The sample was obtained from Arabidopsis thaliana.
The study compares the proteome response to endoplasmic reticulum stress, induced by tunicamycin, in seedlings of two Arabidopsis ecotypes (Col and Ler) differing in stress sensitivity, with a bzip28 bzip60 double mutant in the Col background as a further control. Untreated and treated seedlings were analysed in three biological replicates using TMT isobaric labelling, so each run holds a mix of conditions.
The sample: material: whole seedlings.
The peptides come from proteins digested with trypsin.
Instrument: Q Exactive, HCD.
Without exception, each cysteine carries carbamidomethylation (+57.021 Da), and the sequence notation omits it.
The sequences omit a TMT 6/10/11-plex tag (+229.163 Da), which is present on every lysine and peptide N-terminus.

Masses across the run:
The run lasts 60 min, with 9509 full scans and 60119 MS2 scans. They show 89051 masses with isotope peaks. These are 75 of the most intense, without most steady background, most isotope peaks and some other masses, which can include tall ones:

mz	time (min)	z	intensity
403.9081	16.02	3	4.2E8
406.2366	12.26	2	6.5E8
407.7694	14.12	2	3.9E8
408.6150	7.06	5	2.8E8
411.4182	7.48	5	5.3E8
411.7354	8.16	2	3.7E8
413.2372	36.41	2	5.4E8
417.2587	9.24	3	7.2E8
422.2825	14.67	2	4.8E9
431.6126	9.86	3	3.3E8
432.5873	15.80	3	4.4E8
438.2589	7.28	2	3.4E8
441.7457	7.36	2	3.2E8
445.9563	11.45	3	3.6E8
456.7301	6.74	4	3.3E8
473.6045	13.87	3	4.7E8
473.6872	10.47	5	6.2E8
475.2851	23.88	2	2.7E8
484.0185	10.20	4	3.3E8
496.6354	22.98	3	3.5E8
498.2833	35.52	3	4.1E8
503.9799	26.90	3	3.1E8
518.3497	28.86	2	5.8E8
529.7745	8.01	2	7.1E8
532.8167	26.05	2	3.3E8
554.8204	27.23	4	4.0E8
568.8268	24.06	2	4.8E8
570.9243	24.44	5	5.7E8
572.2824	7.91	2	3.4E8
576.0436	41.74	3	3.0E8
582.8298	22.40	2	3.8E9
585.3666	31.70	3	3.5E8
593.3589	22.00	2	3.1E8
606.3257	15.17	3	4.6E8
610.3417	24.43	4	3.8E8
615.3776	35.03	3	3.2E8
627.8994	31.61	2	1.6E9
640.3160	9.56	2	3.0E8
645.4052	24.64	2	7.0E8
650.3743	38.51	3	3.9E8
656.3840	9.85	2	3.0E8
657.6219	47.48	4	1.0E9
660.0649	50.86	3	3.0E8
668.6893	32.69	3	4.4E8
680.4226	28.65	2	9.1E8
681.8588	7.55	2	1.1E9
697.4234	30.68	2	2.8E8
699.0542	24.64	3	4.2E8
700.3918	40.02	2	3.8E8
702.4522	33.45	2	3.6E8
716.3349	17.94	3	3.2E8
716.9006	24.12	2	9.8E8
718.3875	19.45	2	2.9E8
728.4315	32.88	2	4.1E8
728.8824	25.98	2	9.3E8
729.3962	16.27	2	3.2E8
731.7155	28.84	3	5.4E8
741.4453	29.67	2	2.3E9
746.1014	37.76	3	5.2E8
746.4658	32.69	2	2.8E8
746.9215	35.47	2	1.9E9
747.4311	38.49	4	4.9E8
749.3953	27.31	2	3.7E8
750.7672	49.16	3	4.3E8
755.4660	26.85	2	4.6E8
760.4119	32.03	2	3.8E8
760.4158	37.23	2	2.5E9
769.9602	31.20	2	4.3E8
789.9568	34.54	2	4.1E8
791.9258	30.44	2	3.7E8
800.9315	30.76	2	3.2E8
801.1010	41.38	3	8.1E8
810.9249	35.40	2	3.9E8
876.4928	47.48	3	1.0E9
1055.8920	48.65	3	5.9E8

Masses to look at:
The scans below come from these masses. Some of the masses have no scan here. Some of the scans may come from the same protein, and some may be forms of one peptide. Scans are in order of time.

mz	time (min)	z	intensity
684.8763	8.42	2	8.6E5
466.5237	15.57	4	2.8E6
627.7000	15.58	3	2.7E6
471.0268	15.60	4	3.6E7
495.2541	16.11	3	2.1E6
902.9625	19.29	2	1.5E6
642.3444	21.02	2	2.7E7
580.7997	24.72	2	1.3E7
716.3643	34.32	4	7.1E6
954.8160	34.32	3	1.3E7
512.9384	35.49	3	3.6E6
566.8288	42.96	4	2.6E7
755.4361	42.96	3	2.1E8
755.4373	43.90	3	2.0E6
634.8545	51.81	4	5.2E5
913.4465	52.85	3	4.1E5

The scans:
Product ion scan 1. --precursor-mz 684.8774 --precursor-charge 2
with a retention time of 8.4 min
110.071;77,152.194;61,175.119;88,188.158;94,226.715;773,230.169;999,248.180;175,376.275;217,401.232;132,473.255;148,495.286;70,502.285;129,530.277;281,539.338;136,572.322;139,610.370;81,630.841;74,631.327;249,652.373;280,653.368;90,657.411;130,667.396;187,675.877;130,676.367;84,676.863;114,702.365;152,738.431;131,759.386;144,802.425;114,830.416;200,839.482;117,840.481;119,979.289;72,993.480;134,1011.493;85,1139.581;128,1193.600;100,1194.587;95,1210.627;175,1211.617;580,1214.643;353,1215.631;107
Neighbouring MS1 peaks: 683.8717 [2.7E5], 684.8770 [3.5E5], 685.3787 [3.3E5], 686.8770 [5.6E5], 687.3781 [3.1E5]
What each peak is:
mz,ion
230.169,intact tag
530.277,b3+
631.327,b4+
376.275,y1+
830.416,b7+
667.396,y4+
702.365,b5+
759.386,b6+
539.338,y2+
993.480,b8+
401.232,b2+
738.431,y5+
675.877,precursor-H2O++
502.285,a3+
840.481,y6+ M+1
839.482,y6+
676.863,precursor-NH3++ M+1
802.425,a7+
676.367,precursor-NH3++
610.370,y3+
ID: GNETAGAYK, probability 0.99

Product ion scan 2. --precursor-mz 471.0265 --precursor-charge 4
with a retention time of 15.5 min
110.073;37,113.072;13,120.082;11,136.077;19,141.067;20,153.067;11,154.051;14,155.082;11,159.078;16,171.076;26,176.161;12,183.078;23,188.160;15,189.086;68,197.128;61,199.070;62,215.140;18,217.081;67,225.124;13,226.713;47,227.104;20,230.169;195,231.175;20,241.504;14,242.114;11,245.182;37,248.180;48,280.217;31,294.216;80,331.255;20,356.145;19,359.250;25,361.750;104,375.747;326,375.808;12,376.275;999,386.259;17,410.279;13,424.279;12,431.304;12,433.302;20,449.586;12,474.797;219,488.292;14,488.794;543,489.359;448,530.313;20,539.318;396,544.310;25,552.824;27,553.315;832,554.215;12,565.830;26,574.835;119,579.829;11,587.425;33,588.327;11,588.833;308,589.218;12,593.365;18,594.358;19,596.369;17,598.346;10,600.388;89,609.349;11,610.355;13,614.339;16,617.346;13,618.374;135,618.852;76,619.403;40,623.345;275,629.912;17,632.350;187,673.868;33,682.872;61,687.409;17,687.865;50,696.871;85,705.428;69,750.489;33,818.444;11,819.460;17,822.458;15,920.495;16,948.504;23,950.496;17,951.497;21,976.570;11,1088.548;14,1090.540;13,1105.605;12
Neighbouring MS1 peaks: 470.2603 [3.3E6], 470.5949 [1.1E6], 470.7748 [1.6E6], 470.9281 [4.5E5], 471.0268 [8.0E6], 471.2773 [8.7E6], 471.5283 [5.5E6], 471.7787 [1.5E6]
What each peak is:
mz,ion
376.275,y1+
553.315,b5++
488.794,b4++
489.359,y2+
375.747,b2++
588.833,b6++
623.345,b7-H2O++
230.169,intact tag
632.350,b7++
600.388,y3-H2O+
696.871,b8++
294.216,b1++
705.428,y4+
189.086,int(SE-CO)
217.081,int(SE)
199.070,int(SE-H2O)
687.865,b8-H2O++
245.182,y2++
587.425,b1+
750.489,b2+
359.250,y1-NH3+
544.310,b5-H2O++
227.104,int(PE)
141.067,int(AS-H2O)
231.175,intact tag M+1
356.145,int(PEE)
136.077,immonium Y
159.078,int(AS)
579.829,b6-H2O++
ID: KYPEEASELK, probability 0.99

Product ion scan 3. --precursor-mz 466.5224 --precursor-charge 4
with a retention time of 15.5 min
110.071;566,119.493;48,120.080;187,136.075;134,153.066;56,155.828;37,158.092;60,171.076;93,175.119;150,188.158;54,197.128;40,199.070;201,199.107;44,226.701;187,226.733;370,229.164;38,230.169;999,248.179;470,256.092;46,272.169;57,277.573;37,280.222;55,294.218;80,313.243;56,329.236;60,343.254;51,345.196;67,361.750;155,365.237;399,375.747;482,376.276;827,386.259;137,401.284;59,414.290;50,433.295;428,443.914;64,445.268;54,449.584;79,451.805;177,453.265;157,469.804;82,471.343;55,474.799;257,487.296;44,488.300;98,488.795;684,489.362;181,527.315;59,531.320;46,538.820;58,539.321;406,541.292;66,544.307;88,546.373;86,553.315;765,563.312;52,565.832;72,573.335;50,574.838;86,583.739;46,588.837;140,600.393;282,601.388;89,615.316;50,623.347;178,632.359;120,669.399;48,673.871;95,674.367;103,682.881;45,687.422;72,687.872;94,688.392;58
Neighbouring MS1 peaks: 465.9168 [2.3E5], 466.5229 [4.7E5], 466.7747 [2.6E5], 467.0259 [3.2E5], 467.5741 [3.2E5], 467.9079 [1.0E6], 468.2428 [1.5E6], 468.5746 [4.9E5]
Against scan 2, this peptide measures about 18.02 Da lighter. Recurring here: scan 2's b1++, b2++, b4++, b5++, b6++, y1+ and y2+. Shifted by that mass, divided by the ion's charge: scan 2's b7++ to 623.347, b8++ to 687.872, y4+ to 687.422.
What each peak is:
mz,ion
230.169,intact tag
376.276,y1+
553.315,b5++
488.795,b4++
375.747,b2++
600.393,y3-H2O+
489.362,y2+
623.347,b7++
588.837,b6++
136.075,immonium Y
687.872,b8++
601.388,y3-NH3+
544.307,b5-H2O++
294.218,b1++
687.422,y4+
471.343,y2-H2O+
669.399,y4-H2O+
ID: KYPEEAS[Dehydrated]ELK, probability 0.50; or KYPEEASE[Dehydrated]LK, probability 0.40
The fragments leave the site open.

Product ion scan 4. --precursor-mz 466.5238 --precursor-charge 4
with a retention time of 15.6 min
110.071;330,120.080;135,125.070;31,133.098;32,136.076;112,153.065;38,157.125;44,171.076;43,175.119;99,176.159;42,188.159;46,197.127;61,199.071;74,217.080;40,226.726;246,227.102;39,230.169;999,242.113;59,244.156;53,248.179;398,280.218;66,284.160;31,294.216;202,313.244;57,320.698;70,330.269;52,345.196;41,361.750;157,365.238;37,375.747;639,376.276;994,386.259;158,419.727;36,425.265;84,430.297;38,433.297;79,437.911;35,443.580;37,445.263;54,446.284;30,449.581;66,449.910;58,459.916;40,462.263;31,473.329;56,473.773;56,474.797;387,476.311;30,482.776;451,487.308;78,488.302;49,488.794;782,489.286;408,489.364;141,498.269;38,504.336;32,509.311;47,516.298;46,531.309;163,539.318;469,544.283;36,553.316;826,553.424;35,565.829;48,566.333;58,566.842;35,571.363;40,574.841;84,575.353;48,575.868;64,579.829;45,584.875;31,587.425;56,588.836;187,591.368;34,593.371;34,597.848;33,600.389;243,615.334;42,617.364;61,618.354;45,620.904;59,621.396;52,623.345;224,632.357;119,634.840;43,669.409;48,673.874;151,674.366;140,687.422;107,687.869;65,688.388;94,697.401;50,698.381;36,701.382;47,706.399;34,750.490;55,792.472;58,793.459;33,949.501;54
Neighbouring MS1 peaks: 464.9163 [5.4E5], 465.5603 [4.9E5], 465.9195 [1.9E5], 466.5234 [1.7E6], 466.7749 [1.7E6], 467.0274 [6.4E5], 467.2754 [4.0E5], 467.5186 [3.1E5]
What each peak is:
mz,ion
230.169,intact tag
376.276,y1+
553.316,b5++
488.794,b4++
375.747,b2++
600.389,y3+
623.345,b7-H2O++
294.216,b1++
588.836,b6++
489.364,y2+
632.357,b7++
136.076,immonium Y
687.422,y4+
687.869,b8++
587.425,b1+
750.490,b2+
669.409,y4-H2O+
579.829,b6-H2O++
462.263,precursor-NH3++++
ID: KYPEEASE[Dehydrated]LK, probability 0.45; or KYPEEAS[Dehydrated]ELK, probability 0.45
The fragments leave the site open.

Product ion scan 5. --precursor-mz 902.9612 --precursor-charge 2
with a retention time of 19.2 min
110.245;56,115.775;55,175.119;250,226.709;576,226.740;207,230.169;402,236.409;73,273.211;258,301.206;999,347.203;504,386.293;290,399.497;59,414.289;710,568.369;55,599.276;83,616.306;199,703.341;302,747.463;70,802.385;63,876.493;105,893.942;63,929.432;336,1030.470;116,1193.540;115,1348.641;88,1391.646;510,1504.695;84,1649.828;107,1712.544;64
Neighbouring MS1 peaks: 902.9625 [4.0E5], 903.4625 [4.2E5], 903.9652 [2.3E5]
What each peak is:
mz,ion
301.206,b1+
414.289,b2+
1391.646,y13+
347.203,y3+
230.169,intact tag
929.432,y9+
703.341,y7+
386.293,a2+
273.211,a1+
175.119,y1+
616.306,y6+
1030.470,y10+
1193.540,y11+
876.493,b6+
1504.695,y14+
599.276,y6-NH3+
893.942,precursor-H2O++
ID: ALPTYTPESPGDATR, probability 0.99

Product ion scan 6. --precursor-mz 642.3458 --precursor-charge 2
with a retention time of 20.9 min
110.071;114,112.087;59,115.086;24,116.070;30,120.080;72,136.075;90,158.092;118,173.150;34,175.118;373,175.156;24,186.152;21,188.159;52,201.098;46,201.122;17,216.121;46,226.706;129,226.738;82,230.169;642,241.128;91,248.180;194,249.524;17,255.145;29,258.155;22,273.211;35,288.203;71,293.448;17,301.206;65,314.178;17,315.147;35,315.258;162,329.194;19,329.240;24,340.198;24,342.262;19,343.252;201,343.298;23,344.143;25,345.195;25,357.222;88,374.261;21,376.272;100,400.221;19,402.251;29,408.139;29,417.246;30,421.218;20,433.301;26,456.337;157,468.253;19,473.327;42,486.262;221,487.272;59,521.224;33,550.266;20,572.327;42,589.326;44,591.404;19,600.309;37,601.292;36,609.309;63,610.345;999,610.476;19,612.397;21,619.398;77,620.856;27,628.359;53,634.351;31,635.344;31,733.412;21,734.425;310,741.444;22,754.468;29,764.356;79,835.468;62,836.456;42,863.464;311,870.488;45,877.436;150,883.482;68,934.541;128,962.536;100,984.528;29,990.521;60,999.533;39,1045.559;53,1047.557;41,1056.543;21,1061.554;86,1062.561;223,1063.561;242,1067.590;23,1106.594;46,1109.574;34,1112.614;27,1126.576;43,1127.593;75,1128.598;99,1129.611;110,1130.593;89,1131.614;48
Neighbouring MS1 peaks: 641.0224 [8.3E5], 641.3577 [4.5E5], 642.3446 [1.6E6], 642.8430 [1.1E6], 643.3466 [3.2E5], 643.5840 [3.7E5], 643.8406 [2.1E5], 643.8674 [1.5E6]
What each peak is:
mz,ion
610.345,precursor-CH4SO++
230.169,intact tag
175.118,y1+
863.464,b5+
734.425,b4+
486.262,y4-CH4SO+
343.252,b1+
315.258,a1+
456.337,b2+
877.436,y7-CH4SO+
934.541,a6+
158.092,y1-NH3+
962.536,b6+
136.075,immonium Y
357.222,y3-CH4SO+
764.356,y6-CH4SO+
619.398,b3+
835.468,a5+
487.272,y4-CH4SO+ M+1
112.087,immonium R-NH3
1045.559,b7-CH4SO+
601.292,y5-CH4SO+
1109.574,b7+
521.224,int(LYDE)
408.139,int(YDE)
344.143,int(DEV)
258.155,y2-CH4SO+
550.266,y4+
421.218,y3+
591.404,a3+
ID: ILYDEVM[Oxidation]R, probability 0.99

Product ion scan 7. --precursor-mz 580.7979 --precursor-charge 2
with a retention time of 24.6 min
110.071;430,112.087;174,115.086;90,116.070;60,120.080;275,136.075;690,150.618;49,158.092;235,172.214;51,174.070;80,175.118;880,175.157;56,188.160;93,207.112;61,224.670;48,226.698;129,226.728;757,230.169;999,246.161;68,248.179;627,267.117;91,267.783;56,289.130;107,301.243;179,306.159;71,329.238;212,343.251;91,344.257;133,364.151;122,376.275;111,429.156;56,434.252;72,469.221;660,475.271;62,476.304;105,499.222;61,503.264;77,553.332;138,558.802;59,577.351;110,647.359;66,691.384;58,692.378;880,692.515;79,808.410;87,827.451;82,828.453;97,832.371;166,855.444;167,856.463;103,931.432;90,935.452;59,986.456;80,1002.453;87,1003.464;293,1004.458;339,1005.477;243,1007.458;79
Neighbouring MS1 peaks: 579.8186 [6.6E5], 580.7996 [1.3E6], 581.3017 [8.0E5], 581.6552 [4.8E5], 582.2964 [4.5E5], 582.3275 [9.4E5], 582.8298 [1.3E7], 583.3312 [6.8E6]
What each peak is:
mz,ion
230.169,intact tag
692.378,b4+
175.118,y1+
136.075,immonium Y
469.221,y3+
120.080,immonium F
158.092,y1-NH3+
329.238,b1+
301.243,a1+
112.087,immonium R-NH3
855.444,b5+
832.371,y6+
364.151,int(FTD)
577.351,b3+
289.130,y2-NH3+
476.304,b2+
827.451,a5+
306.159,y2+
ID: VFTDYMR, probability 0.99

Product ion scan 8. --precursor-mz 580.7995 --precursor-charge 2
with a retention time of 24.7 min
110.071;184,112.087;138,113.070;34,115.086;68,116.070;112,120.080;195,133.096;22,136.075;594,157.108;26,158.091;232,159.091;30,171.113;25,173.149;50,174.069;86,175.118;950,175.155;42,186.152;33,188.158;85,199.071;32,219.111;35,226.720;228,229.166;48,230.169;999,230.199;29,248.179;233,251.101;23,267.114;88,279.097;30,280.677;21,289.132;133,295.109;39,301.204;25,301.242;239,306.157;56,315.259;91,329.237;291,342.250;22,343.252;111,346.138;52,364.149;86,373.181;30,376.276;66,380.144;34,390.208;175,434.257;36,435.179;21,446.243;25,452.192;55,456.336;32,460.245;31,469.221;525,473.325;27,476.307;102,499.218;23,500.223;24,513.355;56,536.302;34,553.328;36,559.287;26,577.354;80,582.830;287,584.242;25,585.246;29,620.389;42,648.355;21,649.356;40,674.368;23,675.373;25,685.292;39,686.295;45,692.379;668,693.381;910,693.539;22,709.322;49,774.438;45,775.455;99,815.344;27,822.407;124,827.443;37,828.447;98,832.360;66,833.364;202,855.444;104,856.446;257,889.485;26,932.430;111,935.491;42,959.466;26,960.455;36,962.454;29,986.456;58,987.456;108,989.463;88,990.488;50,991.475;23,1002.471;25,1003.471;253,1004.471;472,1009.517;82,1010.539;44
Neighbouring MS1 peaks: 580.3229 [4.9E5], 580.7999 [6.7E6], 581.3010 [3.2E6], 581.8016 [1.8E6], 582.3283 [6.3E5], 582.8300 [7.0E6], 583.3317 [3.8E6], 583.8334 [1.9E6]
Same precursor as scan 7 and at about the same time. The peaks in common include that scan's b2+, b3+, b4+, b5+, y1+, y2+, y3+ and y6+.
What each peak is:
mz,ion
230.169,intact tag
175.118,y1+
692.379,b4+
136.075,immonium Y
469.221,y3+
329.237,b1+
301.242,a1+
158.091,y1-NH3+
120.080,immonium F
112.087,immonium R-NH3
289.132,y2-NH3+
855.444,b5+
476.307,b2+
364.149,int(FTD)
577.354,b3+
832.360,y6+
306.157,y2+
452.192,y3-NH3+
346.138,int(FTD-H2O)
685.292,y5+
827.443,a5+
380.144,int(TDY)
815.344,y6-NH3+
157.108,y1-H2O+
584.242,y4+
674.368,b4-H2O+
ID: VFTDYMR, probability 0.99

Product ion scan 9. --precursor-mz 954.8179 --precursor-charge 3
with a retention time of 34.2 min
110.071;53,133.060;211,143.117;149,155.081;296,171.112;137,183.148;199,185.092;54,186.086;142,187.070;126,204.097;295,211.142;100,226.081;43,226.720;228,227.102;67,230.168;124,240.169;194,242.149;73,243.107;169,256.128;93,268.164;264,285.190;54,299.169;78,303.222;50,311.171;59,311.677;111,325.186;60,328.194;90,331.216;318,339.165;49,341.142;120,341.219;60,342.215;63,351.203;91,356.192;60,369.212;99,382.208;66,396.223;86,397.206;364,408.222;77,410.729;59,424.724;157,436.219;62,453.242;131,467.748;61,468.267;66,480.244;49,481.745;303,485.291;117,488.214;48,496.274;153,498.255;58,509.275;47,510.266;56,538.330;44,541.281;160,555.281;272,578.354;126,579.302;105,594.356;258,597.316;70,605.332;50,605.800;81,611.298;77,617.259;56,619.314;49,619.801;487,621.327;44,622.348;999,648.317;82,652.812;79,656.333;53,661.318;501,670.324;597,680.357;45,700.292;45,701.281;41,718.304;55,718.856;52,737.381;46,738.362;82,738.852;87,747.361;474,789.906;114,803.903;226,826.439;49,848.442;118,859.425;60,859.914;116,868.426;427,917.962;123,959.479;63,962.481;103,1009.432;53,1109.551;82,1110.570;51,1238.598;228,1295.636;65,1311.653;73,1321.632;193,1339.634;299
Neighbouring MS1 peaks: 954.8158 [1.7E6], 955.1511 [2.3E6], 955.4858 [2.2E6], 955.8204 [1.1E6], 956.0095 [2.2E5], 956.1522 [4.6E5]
What each peak is:
mz,ion
622.348,b4+
670.324,b10++
661.318,b10-H2O++
619.801,b9++
747.361,b12++
868.426,b14++
397.206,int(PGIE)
331.216,b1+
481.745,b7++
1339.634,b10+
155.081,int(PG)
204.097,y2+
555.281,b8++
268.164,int(PGI)
594.356,a4+
1238.598,b9+
803.903,b13++
133.060,y1+
183.148,int(PL-CO)
1321.632,b10-H2O+
243.107,int(GQG)
424.724,b6++
496.274,int(PGIEV)
143.117,int(GI-CO)
186.086,y2-H2O+
171.112,int(GI)
453.242,int(PLGQG)
187.070,y2-NH3+
230.168,intact tag
917.962,b15++
341.142,int(PEN)
848.442,b6+
485.291,b3+
859.914,b14-NH3++
311.677,b4++
962.481,b7+
211.142,int(PL)
369.212,int(TPGI)
256.128,int(TPG)
351.203,b5-H2O++
738.852,b12-NH3++
396.223,int(PLGQ)
738.362,b12-H2O++
1109.551,b8+
299.169,y3-H2O+
1311.653,a10+
242.149,int(GIA)
597.316,int(PGIEVT)
227.102,int(PE)
959.479,b16-H2O++
325.186,int(GPLG)
859.425,b14-H2O++
356.192,y4-H2O+
617.259,int(PENFE)
718.304,int(PENFET)
110.071,immonium H
718.856,b11++
1110.570,y12-NH3+
303.222,a1+
826.439,y9+
488.214,int(PENF)
ID: TPGHPENFETPGIEVTTGPLGQGIAN, probability 0.99

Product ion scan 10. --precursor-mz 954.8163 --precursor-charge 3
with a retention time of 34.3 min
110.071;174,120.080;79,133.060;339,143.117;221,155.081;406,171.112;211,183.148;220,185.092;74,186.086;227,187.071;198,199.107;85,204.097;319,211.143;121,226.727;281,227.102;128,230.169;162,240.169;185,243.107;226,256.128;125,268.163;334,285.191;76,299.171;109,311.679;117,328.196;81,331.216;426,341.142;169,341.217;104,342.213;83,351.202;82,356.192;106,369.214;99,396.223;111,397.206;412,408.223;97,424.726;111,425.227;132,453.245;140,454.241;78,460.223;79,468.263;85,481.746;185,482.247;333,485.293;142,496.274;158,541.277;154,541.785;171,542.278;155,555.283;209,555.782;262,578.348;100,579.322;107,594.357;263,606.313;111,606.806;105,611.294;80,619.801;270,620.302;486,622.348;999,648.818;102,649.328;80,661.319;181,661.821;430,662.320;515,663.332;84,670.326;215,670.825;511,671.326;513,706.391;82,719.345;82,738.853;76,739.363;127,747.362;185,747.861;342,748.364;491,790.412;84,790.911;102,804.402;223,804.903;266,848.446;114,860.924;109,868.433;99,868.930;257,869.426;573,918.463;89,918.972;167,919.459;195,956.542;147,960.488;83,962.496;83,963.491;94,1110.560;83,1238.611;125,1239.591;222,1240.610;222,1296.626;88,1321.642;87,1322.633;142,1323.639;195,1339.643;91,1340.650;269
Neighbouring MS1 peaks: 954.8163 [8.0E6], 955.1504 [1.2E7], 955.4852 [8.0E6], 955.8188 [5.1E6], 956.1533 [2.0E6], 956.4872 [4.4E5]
The same precursor as scan 9 and at about the same time. The peaks in common include that scan's b9+, b9++, b10+, b10++, b12++, b14++, y1+ and y2+.
What each peak is:
mz,ion
622.348,b4+
662.320,b10-NH3++ M+1
661.821,b10-NH3++
331.216,b1+
397.206,int(PGIE)
133.060,y1+
268.163,int(PGI)
204.097,y2+
619.801,b9++
594.357,a4+
555.782,b8++ M+1
186.086,y2-H2O+
243.107,int(GQG)
670.326,b10++
555.283,b8++
187.071,y2-NH3+
1323.639,b10-NH3+ M+1
481.746,b7++
747.362,b12++
661.319,b10-H2O++
110.071,immonium H
341.142,int(PEN)
230.169,intact tag
496.274,int(PGIEV)
485.293,b3+
1322.633,b10-NH3+
453.245,int(PLGQG)
739.363,b12-NH3++ M+1
256.128,int(TPG)
1238.611,b9+
311.679,b4++
848.446,b6+
396.223,int(PLGQ)
424.726,b6++
299.171,y3-H2O+
356.192,y4-H2O+
868.433,b14++
369.214,int(TPGI)
963.491,b7+ M+1
1339.643,b10+
1321.642,b10-H2O+
1110.560,y12-NH3+
962.496,b7+
351.202,b5-H2O++
611.294,b9-NH3++
120.080,immonium F
454.241,int(PLGQG) M+1
738.853,b12-NH3++
ID: TPGHPENFETPGIEVTTGPLGQGIAN, probability 0.90

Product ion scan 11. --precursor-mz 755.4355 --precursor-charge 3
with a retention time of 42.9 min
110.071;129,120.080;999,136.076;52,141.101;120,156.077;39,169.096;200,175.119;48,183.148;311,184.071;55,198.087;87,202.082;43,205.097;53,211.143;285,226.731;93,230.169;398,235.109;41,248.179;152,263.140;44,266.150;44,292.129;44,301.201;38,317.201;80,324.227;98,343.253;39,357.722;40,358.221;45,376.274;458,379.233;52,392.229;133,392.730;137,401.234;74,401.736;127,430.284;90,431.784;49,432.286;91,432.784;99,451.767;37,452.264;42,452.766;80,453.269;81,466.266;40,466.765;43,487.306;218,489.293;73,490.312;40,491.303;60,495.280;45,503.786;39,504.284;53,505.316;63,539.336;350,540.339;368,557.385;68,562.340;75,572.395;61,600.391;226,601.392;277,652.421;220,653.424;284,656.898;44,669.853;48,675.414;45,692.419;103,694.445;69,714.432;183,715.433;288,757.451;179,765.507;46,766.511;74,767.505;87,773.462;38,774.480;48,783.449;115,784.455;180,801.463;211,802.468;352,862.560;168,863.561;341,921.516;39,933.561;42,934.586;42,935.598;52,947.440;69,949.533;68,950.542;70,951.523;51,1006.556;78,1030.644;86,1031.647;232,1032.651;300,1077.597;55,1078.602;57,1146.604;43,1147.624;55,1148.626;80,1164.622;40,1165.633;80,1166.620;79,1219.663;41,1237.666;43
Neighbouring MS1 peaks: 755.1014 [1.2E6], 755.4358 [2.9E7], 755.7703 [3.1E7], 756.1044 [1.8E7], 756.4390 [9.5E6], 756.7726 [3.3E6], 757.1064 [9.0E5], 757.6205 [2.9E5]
What each peak is:
mz,ion
120.080,immonium F
376.274,y1+
230.169,intact tag
539.336,y2+
600.391,b4+
652.421,y3+
487.306,b3+
801.463,b6+
714.432,b5+
862.560,y5+
783.449,b6-H2O+
324.227,int(PLL)
430.284,b2+
1030.644,y7+
317.201,b1+
572.395,a4+
1147.624,b10-NH3+ M+1
136.076,immonium Y
379.233,int(PAPL)
431.784,y5++
765.507,y4+
266.150,int(PAP)
292.129,int(SFG)
1146.604,b10-NH3+
773.462,a6+
ID: SIGINSFGASAPAPLLYK, probability 0.99

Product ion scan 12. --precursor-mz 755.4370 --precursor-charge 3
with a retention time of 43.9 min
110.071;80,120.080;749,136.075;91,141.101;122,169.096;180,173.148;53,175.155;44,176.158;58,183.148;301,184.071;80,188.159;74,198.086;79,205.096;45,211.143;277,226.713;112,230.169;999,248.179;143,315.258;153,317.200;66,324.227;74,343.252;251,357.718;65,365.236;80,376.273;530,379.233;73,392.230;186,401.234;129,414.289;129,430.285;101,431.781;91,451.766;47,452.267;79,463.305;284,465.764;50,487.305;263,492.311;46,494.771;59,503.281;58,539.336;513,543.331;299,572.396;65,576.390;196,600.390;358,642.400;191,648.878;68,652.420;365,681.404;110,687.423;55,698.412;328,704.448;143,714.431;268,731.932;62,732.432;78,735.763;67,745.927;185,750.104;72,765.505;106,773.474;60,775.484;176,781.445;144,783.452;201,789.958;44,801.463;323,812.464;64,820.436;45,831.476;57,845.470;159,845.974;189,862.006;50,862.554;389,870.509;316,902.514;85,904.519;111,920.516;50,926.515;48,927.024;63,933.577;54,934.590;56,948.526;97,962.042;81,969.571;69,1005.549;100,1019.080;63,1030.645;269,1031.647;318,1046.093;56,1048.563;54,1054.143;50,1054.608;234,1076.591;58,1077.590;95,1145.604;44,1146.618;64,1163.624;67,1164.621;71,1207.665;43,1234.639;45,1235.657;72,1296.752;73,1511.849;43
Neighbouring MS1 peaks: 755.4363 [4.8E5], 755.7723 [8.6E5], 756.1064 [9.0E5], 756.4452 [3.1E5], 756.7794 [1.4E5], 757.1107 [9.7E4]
The same precursor as scan 11. The peaks in common include scan 11's b6+, y1+, y2+, y3+, y4+, y5+, y5++ and y7+.
What each peak is:
mz,ion
230.169,intact tag
120.080,immonium F
376.273,y1+
539.336,y2+
862.554,y5+
652.420,y3+
600.390,b4+
801.463,b6+
1031.647,y7+ M+1
1030.645,y7+
714.431,b5+
487.305,b3+
783.452,b6-H2O+
765.505,y4+
430.285,b2+
1005.549,b8+
948.526,b7+
431.781,y5++
136.075,immonium Y
732.432,y12++
324.227,int(PLL)
379.233,int(PAPL)
1164.621,b10+ M+1
1163.624,b10+
317.200,b1+
572.396,a4+
773.474,a6+
1076.591,b9+
492.311,int(PAPLL)
1145.604,b10-H2O+
ID: SIGINSFGASAPAPLLYK, probability 0.99

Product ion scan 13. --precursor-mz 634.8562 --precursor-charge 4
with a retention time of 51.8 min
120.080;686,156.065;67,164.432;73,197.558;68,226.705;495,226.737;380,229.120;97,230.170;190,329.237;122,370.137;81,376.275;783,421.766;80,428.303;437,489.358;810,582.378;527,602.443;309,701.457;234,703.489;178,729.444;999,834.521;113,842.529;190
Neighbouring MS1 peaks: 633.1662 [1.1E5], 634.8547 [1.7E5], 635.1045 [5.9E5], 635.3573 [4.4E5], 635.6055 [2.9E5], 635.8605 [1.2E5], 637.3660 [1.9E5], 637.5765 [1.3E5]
What each peak is:
mz,ion
729.444,b5+
489.358,y2+
376.275,y1+
120.080,immonium F
582.378,b4+
428.303,b2+
602.443,y3+
701.457,a5+
230.170,intact tag
842.529,b6+
703.489,y4+
329.237,b1+
834.521,y5+
229.120,int(DL)
ID: VVPGFLGGSADLASSN[Deamidated]MTLLK, probability 0.75; or VVPGFLGGSADLASSNMTLLK via the M+1 peak, probability 0.15
The extra dalton could be deamidation or an isotope peak.

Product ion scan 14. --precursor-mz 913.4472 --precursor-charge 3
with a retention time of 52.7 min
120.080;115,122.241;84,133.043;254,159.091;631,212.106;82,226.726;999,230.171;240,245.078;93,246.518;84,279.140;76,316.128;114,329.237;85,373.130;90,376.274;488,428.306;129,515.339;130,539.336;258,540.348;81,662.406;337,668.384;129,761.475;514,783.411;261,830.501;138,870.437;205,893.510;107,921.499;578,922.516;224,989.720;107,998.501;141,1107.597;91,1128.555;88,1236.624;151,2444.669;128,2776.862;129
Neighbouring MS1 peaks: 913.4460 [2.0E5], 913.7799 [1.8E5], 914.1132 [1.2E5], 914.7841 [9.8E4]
What each peak is:
mz,ion
159.091,immonium W
921.499,b6+
761.475,b5+
376.274,y1+
662.406,b4+
783.411,y4+
539.336,y2+
133.043,immonium C(cam)
230.171,intact tag
922.516,b6+ M+1
870.437,y5+
1236.624,b8+
998.501,y6+
515.339,b3+
428.306,b2+
668.384,y3+
120.080,immonium F
316.128,int(WE)
893.510,a6+
245.078,int(DE)
1107.597,b7+
373.130,int(DEQ)
329.237,b1+
540.348,y2+ M+1
ID: VVSFVCWELFDEQSDEYK, probability 0.99

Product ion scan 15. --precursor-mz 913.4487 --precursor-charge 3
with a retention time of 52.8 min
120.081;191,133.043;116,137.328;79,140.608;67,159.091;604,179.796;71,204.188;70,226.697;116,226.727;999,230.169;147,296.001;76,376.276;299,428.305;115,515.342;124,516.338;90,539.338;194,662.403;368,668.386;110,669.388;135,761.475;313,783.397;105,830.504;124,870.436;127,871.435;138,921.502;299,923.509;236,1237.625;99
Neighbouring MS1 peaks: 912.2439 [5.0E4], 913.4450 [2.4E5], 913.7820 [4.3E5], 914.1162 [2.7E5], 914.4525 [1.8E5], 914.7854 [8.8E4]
The same precursor as scan 14 and at about the same time. Shared peaks include that scan's b4+, b5+, b6+, y1+, y2+, y3+, y4+ and y5+.
What each peak is:
mz,ion
159.091,immonium W
662.403,b4+
761.475,b5+
376.276,y1+
921.502,b6+
539.338,y2+
120.081,immonium F
230.169,intact tag
871.435,y5+ M+1
870.436,y5+
515.342,b3+
133.043,immonium C(cam)
428.305,b2+
668.386,y3+
783.397,y4+
ID: VVSFVCWELFDEQSDEYK, probability 0.99

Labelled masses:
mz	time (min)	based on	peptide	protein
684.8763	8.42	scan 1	GNETAGAYK	TKL-1 (or a close relative)
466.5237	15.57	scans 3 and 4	KYPEEAS[Dehydrated]ELK (site uncertain)	TKL-1
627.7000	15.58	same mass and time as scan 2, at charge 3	KYPEEASELK	TKL-1
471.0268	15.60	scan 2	KYPEEASELK	TKL-1
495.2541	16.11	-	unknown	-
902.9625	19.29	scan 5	ALPTYTPESPGDATR	TKL-1
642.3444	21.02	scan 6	ILYDEVM[Oxidation]R	TKL-1
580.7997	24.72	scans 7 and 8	VFTDYMR	TKL-1 (or a close relative)
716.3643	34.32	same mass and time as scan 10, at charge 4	TPGHPENFETPGIEVTTGPLGQGIAN	TKL-1
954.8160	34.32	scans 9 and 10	TPGHPENFETPGIEVTTGPLGQGIAN	TKL-1
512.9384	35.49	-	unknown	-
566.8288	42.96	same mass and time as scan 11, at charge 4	SIGINSFGASAPAPLLYK	TKL-1
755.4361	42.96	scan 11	SIGINSFGASAPAPLLYK	TKL-1
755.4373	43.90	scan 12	SIGINSFGASAPAPLLYK	TKL-1
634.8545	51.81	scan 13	VVPGFLGGSADLASSN[Deamidated]MTLLK (uncertain)	TKL-1
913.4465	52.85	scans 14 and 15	VVSFVCWELFDEQSDEYK	TKL-1

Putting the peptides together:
- Scans 1, 2, 3, 4, 5, 6, 7, 8, 9, 10, 11, 12, 13, 14 and 15: 9 peptides of Transketolase-1, chloroplastic (TKL-1, Q8RWV0). These scans cover residues 116-123, 175-200, 397-406, 420-434, 447-467, 514-520, 574-582, 658-675 and 707-724 of its 741 residues. 2 of the peptides could also come from a close relative.